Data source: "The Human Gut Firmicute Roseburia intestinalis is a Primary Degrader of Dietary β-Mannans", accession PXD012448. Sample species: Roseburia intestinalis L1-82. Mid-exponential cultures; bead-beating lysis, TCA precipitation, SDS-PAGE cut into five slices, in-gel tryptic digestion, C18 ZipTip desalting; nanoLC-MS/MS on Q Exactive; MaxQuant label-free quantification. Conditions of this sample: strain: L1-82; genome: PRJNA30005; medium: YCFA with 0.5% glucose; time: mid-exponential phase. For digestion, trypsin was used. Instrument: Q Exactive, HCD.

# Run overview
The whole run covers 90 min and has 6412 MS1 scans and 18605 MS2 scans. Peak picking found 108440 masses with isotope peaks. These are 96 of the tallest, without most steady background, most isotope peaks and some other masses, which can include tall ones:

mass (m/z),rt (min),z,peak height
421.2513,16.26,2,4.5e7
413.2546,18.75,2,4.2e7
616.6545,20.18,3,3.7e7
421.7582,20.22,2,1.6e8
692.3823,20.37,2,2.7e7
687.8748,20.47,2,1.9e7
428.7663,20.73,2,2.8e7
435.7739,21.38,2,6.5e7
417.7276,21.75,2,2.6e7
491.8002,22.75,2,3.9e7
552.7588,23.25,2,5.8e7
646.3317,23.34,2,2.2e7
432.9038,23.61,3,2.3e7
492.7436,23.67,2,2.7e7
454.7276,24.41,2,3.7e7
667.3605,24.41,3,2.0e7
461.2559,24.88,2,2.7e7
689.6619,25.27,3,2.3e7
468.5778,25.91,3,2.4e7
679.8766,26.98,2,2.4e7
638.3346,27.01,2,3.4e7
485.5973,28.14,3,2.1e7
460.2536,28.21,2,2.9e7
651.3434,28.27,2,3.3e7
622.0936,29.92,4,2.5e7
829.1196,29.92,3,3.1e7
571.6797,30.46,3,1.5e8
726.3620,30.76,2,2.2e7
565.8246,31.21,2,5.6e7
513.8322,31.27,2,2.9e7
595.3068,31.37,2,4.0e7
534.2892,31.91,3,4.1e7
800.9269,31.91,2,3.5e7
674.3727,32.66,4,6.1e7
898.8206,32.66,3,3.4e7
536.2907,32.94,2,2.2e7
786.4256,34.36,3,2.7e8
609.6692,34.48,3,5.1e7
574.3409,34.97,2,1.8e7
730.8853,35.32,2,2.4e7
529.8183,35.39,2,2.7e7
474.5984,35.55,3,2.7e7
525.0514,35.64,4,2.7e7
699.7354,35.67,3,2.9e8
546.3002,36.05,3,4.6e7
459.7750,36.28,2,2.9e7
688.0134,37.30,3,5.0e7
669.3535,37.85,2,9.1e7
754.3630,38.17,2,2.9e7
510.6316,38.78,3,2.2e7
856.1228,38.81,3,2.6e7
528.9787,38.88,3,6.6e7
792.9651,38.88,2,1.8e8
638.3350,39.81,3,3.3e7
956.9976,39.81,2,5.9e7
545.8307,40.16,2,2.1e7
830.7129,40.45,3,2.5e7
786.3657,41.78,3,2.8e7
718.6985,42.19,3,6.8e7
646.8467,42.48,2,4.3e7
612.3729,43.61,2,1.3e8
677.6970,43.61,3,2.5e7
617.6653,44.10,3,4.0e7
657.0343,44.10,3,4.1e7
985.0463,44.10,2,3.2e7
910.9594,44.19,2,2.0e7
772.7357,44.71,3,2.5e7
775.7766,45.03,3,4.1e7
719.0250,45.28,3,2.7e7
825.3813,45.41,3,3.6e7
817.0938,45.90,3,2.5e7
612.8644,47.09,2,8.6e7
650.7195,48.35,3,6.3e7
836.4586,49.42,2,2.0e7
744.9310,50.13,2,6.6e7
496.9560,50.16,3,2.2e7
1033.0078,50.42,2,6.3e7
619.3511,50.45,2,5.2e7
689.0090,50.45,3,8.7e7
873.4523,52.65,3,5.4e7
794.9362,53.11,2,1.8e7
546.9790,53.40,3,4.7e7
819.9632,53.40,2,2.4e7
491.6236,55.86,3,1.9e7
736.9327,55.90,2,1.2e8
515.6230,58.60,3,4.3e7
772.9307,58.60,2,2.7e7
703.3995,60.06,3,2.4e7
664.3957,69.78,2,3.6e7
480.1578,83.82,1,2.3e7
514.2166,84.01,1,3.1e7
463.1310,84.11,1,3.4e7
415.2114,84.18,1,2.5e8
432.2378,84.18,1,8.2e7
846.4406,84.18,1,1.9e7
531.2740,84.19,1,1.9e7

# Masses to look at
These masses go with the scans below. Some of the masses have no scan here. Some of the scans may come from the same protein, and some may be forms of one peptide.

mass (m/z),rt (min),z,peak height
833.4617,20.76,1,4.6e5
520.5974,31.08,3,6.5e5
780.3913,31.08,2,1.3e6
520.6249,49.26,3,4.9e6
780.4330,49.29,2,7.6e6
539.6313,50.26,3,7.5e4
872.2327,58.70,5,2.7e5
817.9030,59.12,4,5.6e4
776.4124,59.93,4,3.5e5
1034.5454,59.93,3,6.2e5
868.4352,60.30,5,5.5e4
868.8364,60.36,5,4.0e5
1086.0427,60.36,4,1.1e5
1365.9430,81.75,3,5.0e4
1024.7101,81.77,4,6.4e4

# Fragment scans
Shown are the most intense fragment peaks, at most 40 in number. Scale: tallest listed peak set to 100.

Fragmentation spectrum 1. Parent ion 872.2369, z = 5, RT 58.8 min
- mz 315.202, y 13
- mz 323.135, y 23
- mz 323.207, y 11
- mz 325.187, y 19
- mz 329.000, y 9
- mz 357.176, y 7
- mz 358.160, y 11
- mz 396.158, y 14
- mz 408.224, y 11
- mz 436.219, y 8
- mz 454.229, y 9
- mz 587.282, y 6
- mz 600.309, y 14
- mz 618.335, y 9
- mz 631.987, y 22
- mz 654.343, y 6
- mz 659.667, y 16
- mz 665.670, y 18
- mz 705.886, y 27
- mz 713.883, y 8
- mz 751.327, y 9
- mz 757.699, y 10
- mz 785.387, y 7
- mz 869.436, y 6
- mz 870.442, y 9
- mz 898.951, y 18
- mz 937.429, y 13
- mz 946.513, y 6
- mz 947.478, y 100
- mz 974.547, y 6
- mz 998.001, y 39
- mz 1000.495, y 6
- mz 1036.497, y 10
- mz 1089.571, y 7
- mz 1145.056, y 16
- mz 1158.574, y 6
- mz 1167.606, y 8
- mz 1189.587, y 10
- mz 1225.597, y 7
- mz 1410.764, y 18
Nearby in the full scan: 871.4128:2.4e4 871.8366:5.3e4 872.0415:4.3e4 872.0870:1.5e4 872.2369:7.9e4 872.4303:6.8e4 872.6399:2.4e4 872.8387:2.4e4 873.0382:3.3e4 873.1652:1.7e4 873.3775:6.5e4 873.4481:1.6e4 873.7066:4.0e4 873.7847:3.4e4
First choice: DIEPNLEAGNM(ox)LMFAHGFNIHFGC(cam)IVPPKDVDVTMIAPK at M+3 - outside chance, 25% / DIEPNLEAGNMLM(ox)FAHGFNIHFGC(cam)IVPPKDVDVTMIAPK at M+3 - outside chance, 25%
Positional isomers that this scan does not fully resolve.
Protein: Ketol-acid reductoisomerase (NADP(+)) (ilvC, C7GFH3), if the peptide is right
Peak identities (best match): 315.202 [y3+]; 358.160 [b3+]; 600.309 [y11-NH3++]; 705.886 [y13++]; 1167.606 [y21-NH3++]; 1410.764 [y13+]

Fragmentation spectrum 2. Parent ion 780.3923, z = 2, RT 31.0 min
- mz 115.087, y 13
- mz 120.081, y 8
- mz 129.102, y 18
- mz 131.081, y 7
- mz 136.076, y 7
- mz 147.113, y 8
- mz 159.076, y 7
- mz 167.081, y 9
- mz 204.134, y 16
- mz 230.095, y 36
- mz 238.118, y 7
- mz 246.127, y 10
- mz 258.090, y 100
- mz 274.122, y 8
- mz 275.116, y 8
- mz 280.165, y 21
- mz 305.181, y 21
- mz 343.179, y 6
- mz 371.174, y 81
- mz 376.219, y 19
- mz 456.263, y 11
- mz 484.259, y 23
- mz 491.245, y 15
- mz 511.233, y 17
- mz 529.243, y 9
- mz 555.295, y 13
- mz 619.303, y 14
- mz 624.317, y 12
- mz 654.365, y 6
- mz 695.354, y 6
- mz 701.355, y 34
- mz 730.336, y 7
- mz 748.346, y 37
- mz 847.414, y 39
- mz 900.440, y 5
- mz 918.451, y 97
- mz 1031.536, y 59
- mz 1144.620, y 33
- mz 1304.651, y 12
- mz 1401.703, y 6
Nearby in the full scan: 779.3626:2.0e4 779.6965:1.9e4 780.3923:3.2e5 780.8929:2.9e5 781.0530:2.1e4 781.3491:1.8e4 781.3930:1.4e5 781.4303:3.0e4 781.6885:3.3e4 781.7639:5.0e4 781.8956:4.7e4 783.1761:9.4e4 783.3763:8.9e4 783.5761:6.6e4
First choice: GTPC(cam)LIAVEQDATGK - secure, 99%
Protein: Ketol-acid reductoisomerase (NADP(+)) (ilvC, C7GFH3)
Peak identities: 129.102 [y1-H2O+]; 131.081 [a2+]; 147.113 [y1+]; 159.076 [b2+]; 204.134 [y2+]; 230.095 [internal PC(cam)-CO]; 238.118 [b3-H2O+]; 246.127 [internal C(cam)L-CO]; 258.090 [internal PC(cam)]; 274.122 [internal C(cam)L]; 305.181 [y3+]; 371.174 [internal PC(cam)L]; 376.219 [y4+]; 484.259 [internal PC(cam)LI]; 491.245 [y5+]; 511.233 [b5-H2O+]; 529.243 [b5+]; 555.295 [internal PC(cam)LIA]; 619.303 [y6+]; 624.317 [b6-H2O+]; 654.365 [internal PC(cam)LIAV]; 695.354 [b7-H2O+]; 701.355 [y13++]; 730.336 [y7-H2O+]; 748.346 [y7+]; 847.414 [y8+]; 900.440 [y9-H2O+]; 918.451 [y9+]; 1031.536 [y10+]; 1144.620 [y11+]; 1304.651 [y12+]; 1401.703 [y13+]

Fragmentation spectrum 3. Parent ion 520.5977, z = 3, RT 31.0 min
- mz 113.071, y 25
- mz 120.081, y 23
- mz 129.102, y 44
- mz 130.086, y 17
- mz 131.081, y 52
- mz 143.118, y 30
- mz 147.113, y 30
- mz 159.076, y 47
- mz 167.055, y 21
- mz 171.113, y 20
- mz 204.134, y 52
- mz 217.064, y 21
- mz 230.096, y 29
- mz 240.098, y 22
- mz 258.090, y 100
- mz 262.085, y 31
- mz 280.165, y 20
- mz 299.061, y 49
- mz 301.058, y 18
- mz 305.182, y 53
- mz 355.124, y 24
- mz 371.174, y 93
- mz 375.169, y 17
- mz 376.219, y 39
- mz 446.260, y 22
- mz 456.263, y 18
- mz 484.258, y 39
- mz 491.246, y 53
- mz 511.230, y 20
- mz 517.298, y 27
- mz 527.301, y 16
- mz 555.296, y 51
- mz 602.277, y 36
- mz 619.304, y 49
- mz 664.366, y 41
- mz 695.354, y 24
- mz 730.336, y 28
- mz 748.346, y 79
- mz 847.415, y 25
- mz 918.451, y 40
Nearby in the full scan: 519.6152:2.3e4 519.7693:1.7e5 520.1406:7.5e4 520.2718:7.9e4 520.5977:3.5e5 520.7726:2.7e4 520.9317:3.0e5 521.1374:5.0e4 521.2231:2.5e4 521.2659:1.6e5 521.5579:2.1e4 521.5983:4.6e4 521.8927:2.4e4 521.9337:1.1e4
The same neutral mass as scan 2, at another charge and at about the same time. Recurring here: that scan's y2+, y3+, y4+, y5+, y6+, y7+, y8+ and y9+.
First choice: GTPC(cam)LIAVEQDATGK - secure, 99%
Protein: Ketol-acid reductoisomerase (NADP(+)) (ilvC, C7GFH3)
Peak identities: 129.102 [y1-H2O+]; 130.086 [y1-NH3+]; 131.081 [a2+]; 143.118 [internal AV-CO]; 147.113 [y1+]; 159.076 [b2+]; 171.113 [internal AV]; 204.134 [y2+]; 230.096 [internal PC(cam)-CO]; 258.090 [internal PC(cam)]; 305.182 [y3+]; 371.174 [internal PC(cam)L]; 376.219 [y4+]; 484.258 [internal PC(cam)LI]; 491.246 [y5+]; 511.230 [b5-H2O+]; 555.296 [internal PC(cam)LIA]; 602.277 [y6-NH3+]; 619.304 [y6+]; 695.354 [b7-H2O+]; 730.336 [y7-H2O+]; 748.346 [y7+]; 847.415 [y8+]; 918.451 [y9+]

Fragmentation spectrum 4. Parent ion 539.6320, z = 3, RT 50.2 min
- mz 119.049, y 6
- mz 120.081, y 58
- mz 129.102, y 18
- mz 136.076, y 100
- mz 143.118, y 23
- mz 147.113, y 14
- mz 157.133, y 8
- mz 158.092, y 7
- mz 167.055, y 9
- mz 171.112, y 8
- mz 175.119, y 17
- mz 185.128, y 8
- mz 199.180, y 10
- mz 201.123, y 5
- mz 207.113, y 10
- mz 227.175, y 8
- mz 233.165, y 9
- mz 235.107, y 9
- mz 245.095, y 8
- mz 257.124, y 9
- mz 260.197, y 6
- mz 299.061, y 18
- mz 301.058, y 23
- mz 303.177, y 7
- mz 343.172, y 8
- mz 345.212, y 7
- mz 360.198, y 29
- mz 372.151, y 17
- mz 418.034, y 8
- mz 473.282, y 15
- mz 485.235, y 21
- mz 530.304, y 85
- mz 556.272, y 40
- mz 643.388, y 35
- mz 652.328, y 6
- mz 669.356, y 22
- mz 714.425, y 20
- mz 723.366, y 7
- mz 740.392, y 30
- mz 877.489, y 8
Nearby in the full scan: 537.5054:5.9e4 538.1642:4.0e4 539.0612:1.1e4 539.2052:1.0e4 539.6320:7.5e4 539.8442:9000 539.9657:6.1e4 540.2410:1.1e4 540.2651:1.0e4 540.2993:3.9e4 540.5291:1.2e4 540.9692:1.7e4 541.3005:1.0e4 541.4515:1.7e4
First choice: (cam)-AQDLALAYALGIGGAR - favoured, 75%
Protein: Ketol-acid reductoisomerase (NADP(+)) (ilvC, C7GFH3), if the peptide is right
Peak identities: 136.076 [Y immonium]; 143.118 [internal LG-CO]; 157.133 [internal LA-CO]; 158.092 [y1-NH3+]; 171.112 [internal LG]; 175.119 [y1+]; 185.128 [internal LA]; 207.113 [internal AY-CO]; 235.107 [internal AY]; 257.124 [b2+]; 303.177 [y3+]; 343.172 [y4-NH3+]; 360.198 [y4+]; 372.151 [b3+]; 473.282 [y5+]; 485.235 [b4+]; 530.304 [y6+]; 556.272 [b5+]; 643.388 [y7+]; 652.328 [b6-NH3+]; 669.356 [b6+]; 714.425 [y8+]; 723.366 [b7-NH3+]; 740.392 [b7+]; 877.489 [y9+]

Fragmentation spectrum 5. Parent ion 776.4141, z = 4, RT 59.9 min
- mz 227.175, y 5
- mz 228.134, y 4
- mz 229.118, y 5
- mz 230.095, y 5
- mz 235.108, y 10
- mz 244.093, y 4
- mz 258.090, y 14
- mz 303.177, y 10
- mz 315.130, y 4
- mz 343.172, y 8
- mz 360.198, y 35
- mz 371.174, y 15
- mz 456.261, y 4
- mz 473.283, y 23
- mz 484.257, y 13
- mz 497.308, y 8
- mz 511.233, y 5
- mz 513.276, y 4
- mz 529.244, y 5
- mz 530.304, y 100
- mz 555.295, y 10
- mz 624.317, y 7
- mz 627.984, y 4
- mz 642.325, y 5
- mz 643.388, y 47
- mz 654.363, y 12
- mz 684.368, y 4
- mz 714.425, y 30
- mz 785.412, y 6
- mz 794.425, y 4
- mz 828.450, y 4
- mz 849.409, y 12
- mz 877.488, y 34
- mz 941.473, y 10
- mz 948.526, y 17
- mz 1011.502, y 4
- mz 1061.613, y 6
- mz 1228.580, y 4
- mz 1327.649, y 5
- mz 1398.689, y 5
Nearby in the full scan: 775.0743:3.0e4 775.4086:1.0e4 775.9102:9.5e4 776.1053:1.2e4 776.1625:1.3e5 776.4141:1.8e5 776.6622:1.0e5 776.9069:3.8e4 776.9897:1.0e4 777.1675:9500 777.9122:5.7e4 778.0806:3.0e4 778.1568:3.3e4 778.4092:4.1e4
First choice: GTPC(cam)LIAVEQDATGKAQDLALAYALGIGGAR at M+2 - probable, 90%
Protein: Ketol-acid reductoisomerase (NADP(+)) (ilvC, C7GFH3)
Peak identities: 227.175 [internal LI]; 228.134 [a3+]; 229.118 [internal VE]; 230.095 [internal PC(cam)-CO]; 235.108 [internal AY]; 244.093 [internal QD]; 258.090 [internal PC(cam)]; 303.177 [y3+]; 315.130 [internal QDA]; 343.172 [y4-NH3+]; 360.198 [y4+]; 371.174 [internal PC(cam)L]; 456.261 [y5-NH3+]; 473.283 [y5+]; 484.257 [internal PC(cam)LI]; 511.233 [b5-H2O+]; 513.276 [y6-NH3+]; 529.244 [b5+]; 530.304 [y6+]; 555.295 [internal PC(cam)LIA]; 624.317 [b6-H2O+]; 642.325 [b6+]; 643.388 [y7+]; 654.363 [internal PC(cam)LIAV]; 714.425 [y8+]; 794.425 [b8-H2O+]; 877.488 [y9+]; 941.473 [b9+]; 948.526 [y10+]; 1011.502 [b20-H2O++]; 1061.613 [y11+]

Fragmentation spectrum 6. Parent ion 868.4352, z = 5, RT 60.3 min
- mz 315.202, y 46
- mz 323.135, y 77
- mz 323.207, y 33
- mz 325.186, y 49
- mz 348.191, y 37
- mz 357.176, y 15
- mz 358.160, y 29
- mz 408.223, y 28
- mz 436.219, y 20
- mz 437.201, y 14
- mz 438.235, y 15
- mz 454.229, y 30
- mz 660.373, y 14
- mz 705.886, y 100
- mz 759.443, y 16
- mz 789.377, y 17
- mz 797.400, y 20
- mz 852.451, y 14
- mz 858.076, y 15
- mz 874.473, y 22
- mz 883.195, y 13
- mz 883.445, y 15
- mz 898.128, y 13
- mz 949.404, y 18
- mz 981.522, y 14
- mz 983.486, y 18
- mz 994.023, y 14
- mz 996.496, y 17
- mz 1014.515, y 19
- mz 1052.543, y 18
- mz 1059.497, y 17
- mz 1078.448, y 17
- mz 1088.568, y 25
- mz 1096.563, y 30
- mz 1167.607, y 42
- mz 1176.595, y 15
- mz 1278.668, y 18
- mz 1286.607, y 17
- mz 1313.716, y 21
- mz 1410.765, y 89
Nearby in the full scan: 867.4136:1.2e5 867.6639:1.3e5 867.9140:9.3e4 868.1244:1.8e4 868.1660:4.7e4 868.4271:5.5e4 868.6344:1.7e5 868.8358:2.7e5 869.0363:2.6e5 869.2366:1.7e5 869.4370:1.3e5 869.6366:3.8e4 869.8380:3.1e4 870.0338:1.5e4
First choice: DIEPNLEAGNMLMFAHGFNIHFGC(cam)IVPPKDVDVTMIAPK - probable, 90%
Protein: Ketol-acid reductoisomerase (NADP(+)) (ilvC, C7GFH3)
Peak identities: 315.202 [y3+]; 323.207 [internal PPK]; 325.186 [internal PNL]; 357.176 [internal NLE]; 358.160 [b3+]; 437.201 [b4-H2O+]; 438.235 [internal PPKD]; 454.229 [internal IEPN]; 660.373 [y6+]; 705.886 [y13++]; 759.443 [y7+]; 852.451 [y23+++]; 874.473 [y8+]; 898.128 [y24+++]; 994.023 [y18++]; 1014.515 [y27+++]; 1088.568 [y10+]; 1167.607 [y21-NH3++]; 1176.595 [y32+++]; 1313.716 [y12+]; 1410.765 [y13+]
Further peaks fit a co-eluting peptide: IYAFPDANNC(cam)PWGDLKVDVVLEC(cam)SGFYTSK (4+), giving 348.191 [b3+]; 789.377 [y7+]; 949.404 [y8+]; 1078.448 [y9+]

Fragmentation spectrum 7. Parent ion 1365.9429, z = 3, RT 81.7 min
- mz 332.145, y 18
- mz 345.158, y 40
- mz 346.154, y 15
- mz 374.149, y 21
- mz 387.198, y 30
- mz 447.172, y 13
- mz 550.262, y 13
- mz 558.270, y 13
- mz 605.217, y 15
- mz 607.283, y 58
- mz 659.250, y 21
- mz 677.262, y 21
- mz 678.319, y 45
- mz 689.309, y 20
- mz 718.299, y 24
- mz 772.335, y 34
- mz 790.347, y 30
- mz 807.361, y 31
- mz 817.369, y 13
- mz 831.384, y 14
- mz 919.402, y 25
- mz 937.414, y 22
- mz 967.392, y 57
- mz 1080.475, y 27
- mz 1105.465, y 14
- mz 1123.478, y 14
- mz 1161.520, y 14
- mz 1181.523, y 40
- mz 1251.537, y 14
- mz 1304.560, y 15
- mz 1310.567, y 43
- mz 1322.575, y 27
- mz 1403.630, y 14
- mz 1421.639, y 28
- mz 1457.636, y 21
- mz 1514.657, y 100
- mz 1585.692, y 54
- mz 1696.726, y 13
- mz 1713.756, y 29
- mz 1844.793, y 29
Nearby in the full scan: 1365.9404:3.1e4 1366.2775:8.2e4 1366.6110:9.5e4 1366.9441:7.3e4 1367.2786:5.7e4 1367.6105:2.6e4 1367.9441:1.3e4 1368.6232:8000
First choice: TETETDLFGEQAVLC(cam)GGVC(cam)ALMQAGFETLC(cam)EAGYDPR - secure, 99%
Protein: Ketol-acid reductoisomerase (NADP(+)) (ilvC, C7GFH3)
Peak identities: 332.145 [b3+]; 345.158 [internal C(cam)AL]; 374.149 [internal C(cam)GGV]; 387.198 [y3+]; 447.172 [internal TETD]; 550.262 [y4+]; 607.283 [y5+]; 659.250 [b6-H2O+]; 677.262 [b6+]; 678.319 [y6+]; 772.335 [b7-H2O+]; 790.347 [b7+]; 807.361 [y7+]; 919.402 [b8-H2O+]; 937.414 [b8+]; 967.392 [y8+]; 1080.475 [y9+]; 1105.465 [b10-H2O+]; 1123.478 [b10+]; 1181.523 [y10+]; 1251.537 [b11+]; 1304.560 [b12-H2O+]; 1310.567 [y11+]; 1322.575 [b12+]; 1403.630 [b13-H2O+]; 1421.639 [b13+]; 1457.636 [y12+]; 1514.657 [y13+]; 1585.692 [y14+]; 1696.726 [y15-NH3+]; 1713.756 [y15+]; 1844.793 [y16+]

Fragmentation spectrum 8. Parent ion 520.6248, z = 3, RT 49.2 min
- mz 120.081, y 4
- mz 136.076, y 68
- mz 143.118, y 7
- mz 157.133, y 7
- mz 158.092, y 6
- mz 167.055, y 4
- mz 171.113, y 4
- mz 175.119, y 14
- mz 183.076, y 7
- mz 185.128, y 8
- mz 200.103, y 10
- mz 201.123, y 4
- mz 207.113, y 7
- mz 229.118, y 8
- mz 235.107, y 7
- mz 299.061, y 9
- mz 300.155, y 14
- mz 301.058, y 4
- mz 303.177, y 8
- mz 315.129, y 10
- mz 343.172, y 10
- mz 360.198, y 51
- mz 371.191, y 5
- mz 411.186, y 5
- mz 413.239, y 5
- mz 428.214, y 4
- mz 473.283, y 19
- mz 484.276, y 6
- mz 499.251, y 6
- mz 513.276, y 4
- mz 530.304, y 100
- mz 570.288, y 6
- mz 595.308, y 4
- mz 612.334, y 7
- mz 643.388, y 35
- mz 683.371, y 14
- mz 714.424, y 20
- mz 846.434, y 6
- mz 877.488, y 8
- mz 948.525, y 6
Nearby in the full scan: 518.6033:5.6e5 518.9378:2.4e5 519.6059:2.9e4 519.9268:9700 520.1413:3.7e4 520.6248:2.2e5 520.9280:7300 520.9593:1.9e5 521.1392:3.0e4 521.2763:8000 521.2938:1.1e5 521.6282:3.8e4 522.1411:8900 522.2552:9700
First choice: AQDLALAYALGIGGAR - secure, 99%
Protein: Ketol-acid reductoisomerase (NADP(+)) (ilvC, C7GFH3)
Peak identities: 136.076 [Y immonium]; 143.118 [internal LG-CO]; 157.133 [internal LA-CO]; 158.092 [y1-NH3+]; 171.113 [internal LG]; 175.119 [y1+]; 183.076 [b2-NH3+]; 185.128 [internal LA]; 200.103 [b2+]; 201.123 [internal DL-CO]; 207.113 [internal AY-CO]; 229.118 [internal DL]; 235.107 [internal AY]; 300.155 [internal DLA]; 303.177 [y3+]; 315.129 [b3+]; 343.172 [y4-NH3+]; 360.198 [y4+]; 411.186 [b4-NH3+]; 413.239 [internal DLAL]; 428.214 [b4+]; 473.283 [y5+]; 499.251 [b5+]; 513.276 [y6-NH3+]; 530.304 [y6+]; 595.308 [b6-NH3+]; 612.334 [b6+]; 643.388 [y7+]; 683.371 [b7+]; 714.424 [y8+]; 846.434 [b8+]; 877.488 [y9+]; 948.525 [y10+]

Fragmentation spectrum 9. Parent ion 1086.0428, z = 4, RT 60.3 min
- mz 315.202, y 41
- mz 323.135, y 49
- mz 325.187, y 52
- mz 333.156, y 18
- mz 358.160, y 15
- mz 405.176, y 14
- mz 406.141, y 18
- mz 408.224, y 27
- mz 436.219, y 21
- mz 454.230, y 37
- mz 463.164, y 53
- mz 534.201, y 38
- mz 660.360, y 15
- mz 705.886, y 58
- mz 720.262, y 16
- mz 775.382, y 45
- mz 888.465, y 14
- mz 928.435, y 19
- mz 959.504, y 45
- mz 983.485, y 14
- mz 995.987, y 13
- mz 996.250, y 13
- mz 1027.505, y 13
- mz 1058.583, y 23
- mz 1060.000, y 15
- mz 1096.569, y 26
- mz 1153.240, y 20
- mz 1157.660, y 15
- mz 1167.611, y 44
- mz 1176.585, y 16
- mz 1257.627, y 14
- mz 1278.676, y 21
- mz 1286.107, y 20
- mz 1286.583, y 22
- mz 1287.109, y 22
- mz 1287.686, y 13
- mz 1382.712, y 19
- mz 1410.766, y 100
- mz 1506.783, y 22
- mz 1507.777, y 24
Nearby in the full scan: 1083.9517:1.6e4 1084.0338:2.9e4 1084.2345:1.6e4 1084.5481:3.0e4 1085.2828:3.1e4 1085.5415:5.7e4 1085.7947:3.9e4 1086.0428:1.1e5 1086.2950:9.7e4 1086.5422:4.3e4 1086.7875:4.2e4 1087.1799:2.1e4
First choice: DIEPNLEAGNMLMFAHGFNIHFGC(cam)IVPPKDVDVTMIAPK at M+3 - uncertain, 50%
Protein: Ketol-acid reductoisomerase (NADP(+)) (ilvC, C7GFH3), if the peptide is right
Peak identities: 315.202 [y3+]; 325.187 [internal PNL]; 358.160 [b3+]; 454.230 [internal IEPN]; 705.886 [y13++]; 1167.611 [y21-NH3++]; 1176.585 [y32+++]; 1410.766 [y13+]

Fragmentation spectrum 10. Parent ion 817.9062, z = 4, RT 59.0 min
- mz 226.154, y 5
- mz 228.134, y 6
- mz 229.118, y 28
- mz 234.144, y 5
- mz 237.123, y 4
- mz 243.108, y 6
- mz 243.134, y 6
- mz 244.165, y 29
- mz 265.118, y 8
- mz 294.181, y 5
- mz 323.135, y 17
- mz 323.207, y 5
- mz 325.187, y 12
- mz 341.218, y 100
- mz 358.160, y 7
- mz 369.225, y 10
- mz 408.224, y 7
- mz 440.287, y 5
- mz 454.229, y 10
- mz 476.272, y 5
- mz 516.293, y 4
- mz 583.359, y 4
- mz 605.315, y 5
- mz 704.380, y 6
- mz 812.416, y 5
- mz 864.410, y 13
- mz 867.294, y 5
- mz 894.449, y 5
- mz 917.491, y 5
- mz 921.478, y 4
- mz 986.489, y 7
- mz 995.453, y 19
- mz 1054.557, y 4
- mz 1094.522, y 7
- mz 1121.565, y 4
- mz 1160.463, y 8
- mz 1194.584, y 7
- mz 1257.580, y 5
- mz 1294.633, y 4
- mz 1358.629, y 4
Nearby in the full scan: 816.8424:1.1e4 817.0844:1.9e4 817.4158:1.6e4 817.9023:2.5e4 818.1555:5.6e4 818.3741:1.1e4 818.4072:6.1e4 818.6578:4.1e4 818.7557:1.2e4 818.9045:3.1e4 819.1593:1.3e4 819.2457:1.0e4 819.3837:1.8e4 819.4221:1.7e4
Compared with scan 6, the neutral mass is about 1069.54 Da lighter. Shared peaks include scan 6's b3+. Moved by the same mass: that scan's y12+ to 244.165 (y2+ here), y13+ to 341.218 (y3+ here).
First choice: DIEPNLEAGNMLMFAHGFNIHFGC(cam)IVPPK - probable, 90%
Protein: Ketol-acid reductoisomerase (NADP(+)) (ilvC, C7GFH3)
Peak identities: 226.154 [y2-H2O+]; 228.134 [internal NL]; 229.118 [b2+]; 243.108 [internal AGN]; 243.134 [internal IE]; 244.165 [y2+]; 294.181 [internal VPP]; 323.207 [y3-H2O+]; 325.187 [internal PNL]; 341.218 [y3+]; 358.160 [b3+]; 440.287 [y4+]; 454.229 [internal IEPN]; 864.410 [b8-H2O+]; 917.491 [y8+]; 986.489 [y17++]; 1054.557 [y9+]

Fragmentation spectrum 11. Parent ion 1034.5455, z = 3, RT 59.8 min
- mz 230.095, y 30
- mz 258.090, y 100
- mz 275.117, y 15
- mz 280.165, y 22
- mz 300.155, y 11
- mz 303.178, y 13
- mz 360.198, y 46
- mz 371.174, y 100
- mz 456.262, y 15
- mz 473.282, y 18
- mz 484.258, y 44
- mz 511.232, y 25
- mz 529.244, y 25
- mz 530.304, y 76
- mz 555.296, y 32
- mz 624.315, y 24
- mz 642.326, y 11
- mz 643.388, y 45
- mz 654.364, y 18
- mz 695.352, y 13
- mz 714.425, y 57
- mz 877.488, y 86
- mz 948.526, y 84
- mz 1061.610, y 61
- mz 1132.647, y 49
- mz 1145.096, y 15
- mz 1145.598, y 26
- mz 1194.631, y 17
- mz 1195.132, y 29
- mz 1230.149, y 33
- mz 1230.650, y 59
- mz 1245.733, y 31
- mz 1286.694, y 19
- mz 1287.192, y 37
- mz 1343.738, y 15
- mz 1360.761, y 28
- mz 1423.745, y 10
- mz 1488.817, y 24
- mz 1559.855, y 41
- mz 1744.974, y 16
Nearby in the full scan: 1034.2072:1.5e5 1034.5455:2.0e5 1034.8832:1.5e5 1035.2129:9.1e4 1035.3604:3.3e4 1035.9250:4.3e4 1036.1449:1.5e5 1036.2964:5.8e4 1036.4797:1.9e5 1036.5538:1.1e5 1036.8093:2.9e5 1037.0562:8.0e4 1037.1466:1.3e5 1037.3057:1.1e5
First choice: GTPC(cam)LIAVEQDATGKAQDLALAYALGIGGAR at M+1 - secure, 98%
Protein: Ketol-acid reductoisomerase (NADP(+)) (ilvC, C7GFH3)
Peak identities: 230.095 [internal PC(cam)-CO]; 258.090 [internal PC(cam)]; 300.155 [internal AVE]; 303.178 [y3+]; 360.198 [y4+]; 371.174 [internal PC(cam)L]; 473.282 [y5+]; 484.258 [internal PC(cam)LI]; 511.232 [b5-H2O+]; 529.244 [b5+]; 530.304 [y6+]; 555.296 [internal PC(cam)LIA]; 624.315 [b6-H2O+]; 642.326 [b6+]; 643.388 [y7+]; 654.364 [internal PC(cam)LIAV]; 695.352 [b7-H2O+]; 714.425 [y8+]; 877.488 [y9+]; 948.526 [y10+]; 1061.610 [y11+]; 1132.647 [y12+]; 1145.096 [y23++]; 1145.598 [y23++ iso1]; 1194.631 [y24++]; 1195.132 [y24++ iso1]; 1230.149 [y25++]; 1230.650 [y25++ iso1]; 1245.733 [y13+]; 1286.694 [y26++]; 1287.192 [y26++ iso1]; 1343.738 [y14-NH3+]; 1360.761 [y14+]; 1488.817 [y15+]; 1559.855 [y16+]; 1744.974 [y18+]

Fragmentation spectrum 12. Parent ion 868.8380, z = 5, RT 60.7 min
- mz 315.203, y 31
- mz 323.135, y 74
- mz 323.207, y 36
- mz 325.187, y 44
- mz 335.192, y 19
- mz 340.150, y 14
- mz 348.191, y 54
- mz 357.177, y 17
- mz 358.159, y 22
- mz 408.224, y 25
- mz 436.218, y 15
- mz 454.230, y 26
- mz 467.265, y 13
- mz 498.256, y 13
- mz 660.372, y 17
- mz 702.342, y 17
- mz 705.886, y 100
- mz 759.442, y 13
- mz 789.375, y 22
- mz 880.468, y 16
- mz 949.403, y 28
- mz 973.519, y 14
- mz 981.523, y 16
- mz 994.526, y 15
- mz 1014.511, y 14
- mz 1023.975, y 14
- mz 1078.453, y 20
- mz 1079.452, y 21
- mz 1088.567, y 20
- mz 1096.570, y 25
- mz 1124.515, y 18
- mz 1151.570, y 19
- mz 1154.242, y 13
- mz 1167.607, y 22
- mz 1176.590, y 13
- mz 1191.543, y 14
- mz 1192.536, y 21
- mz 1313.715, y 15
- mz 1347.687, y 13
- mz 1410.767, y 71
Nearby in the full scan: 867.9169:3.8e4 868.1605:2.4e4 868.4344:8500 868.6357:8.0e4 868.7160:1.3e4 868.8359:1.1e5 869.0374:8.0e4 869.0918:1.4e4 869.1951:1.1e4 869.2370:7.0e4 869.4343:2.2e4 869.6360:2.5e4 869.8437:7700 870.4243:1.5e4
First choice: DIEPNLEAGNMLMFAHGFNIHFGC(cam)IVPPKDVDVTMIAPK at M+2 - favoured, 70% / DIEPNLEAGNMLMFAHGFN(deam)IHFGC(cam)IVPPKDVDVTMIAPK at M+1 - outside chance, 5% / DIEPN(deam)LEAGNMLMFAHGFNIHFGC(cam)IVPPKDVDVTMIAPK at M+1 - outside chance, 5% / DIEPNLEAGN(deam)MLMFAHGFNIHFGC(cam)IVPPKDVDVTMIAPK at M+1 - outside chance, 5%
A deamidated peptide is hard to tell from a heavier isotope of the unmodified one.
Protein: Ketol-acid reductoisomerase (NADP(+)) (ilvC, C7GFH3)
Peak identities (best match): 315.203 [y3+]; 323.207 [internal PPK]; 325.187 [internal PNL]; 340.150 [b3-H2O+]; 357.177 [internal NLE]; 358.159 [b3+]; 454.230 [internal IEPN]; 660.372 [y6+]; 705.886 [y13++]; 759.442 [y7+]; 1014.511 [y27+++]; 1088.567 [y10+]; 1167.607 [y21-NH3++]; 1176.590 [y32+++]; 1313.715 [y12+]; 1410.767 [y13+]

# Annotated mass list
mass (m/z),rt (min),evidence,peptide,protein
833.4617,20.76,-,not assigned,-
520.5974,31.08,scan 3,GTPC(cam)LIAVEQDATGK,ilvC
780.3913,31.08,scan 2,GTPC(cam)LIAVEQDATGK,ilvC
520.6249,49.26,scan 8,AQDLALAYALGIGGAR,ilvC
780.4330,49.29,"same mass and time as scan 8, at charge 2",AQDLALAYALGIGGAR,ilvC
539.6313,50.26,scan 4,(cam)-AQDLALAYALGIGGAR (uncertain),"ilvC, if the peptide is right"
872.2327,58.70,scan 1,DIEPNLEAGNM(ox)LMFAHGFNIHFGC(cam)IVPPKDVDVTMIAPK at M+3 (only a guess),"ilvC, if the peptide is right"
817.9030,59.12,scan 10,DIEPNLEAGNMLMFAHGFNIHFGC(cam)IVPPK,ilvC
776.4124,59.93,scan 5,GTPC(cam)LIAVEQDATGKAQDLALAYALGIGGAR at M+2,ilvC
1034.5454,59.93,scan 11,GTPC(cam)LIAVEQDATGKAQDLALAYALGIGGAR at M+1,ilvC
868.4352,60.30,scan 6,DIEPNLEAGNMLMFAHGFNIHFGC(cam)IVPPKDVDVTMIAPK,ilvC
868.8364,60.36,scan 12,DIEPNLEAGNMLMFAHGFNIHFGC(cam)IVPPKDVDVTMIAPK at M+2 (uncertain),ilvC
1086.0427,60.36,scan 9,DIEPNLEAGNMLMFAHGFNIHFGC(cam)IVPPKDVDVTMIAPK at M+3 (only a guess),"ilvC, if the peptide is right"
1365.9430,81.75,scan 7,TETETDLFGEQAVLC(cam)GGVC(cam)ALMQAGFETLC(cam)EAGYDPR,ilvC
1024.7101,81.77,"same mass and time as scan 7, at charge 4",TETETDLFGEQAVLC(cam)GGVC(cam)ALMQAGFETLC(cam)EAGYDPR,ilvC

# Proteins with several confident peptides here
- Scans 2, 3, 5, 6, 7, 8, 10, 11 and 12: 6 peptides of Ketol-acid reductoisomerase (NADP(+)) (ilvC, C7GFH3). These scans cover residues 94-132, 147-177 and 187-223 of its 340 residues. Scans 1, 4 and 9 may belong here too.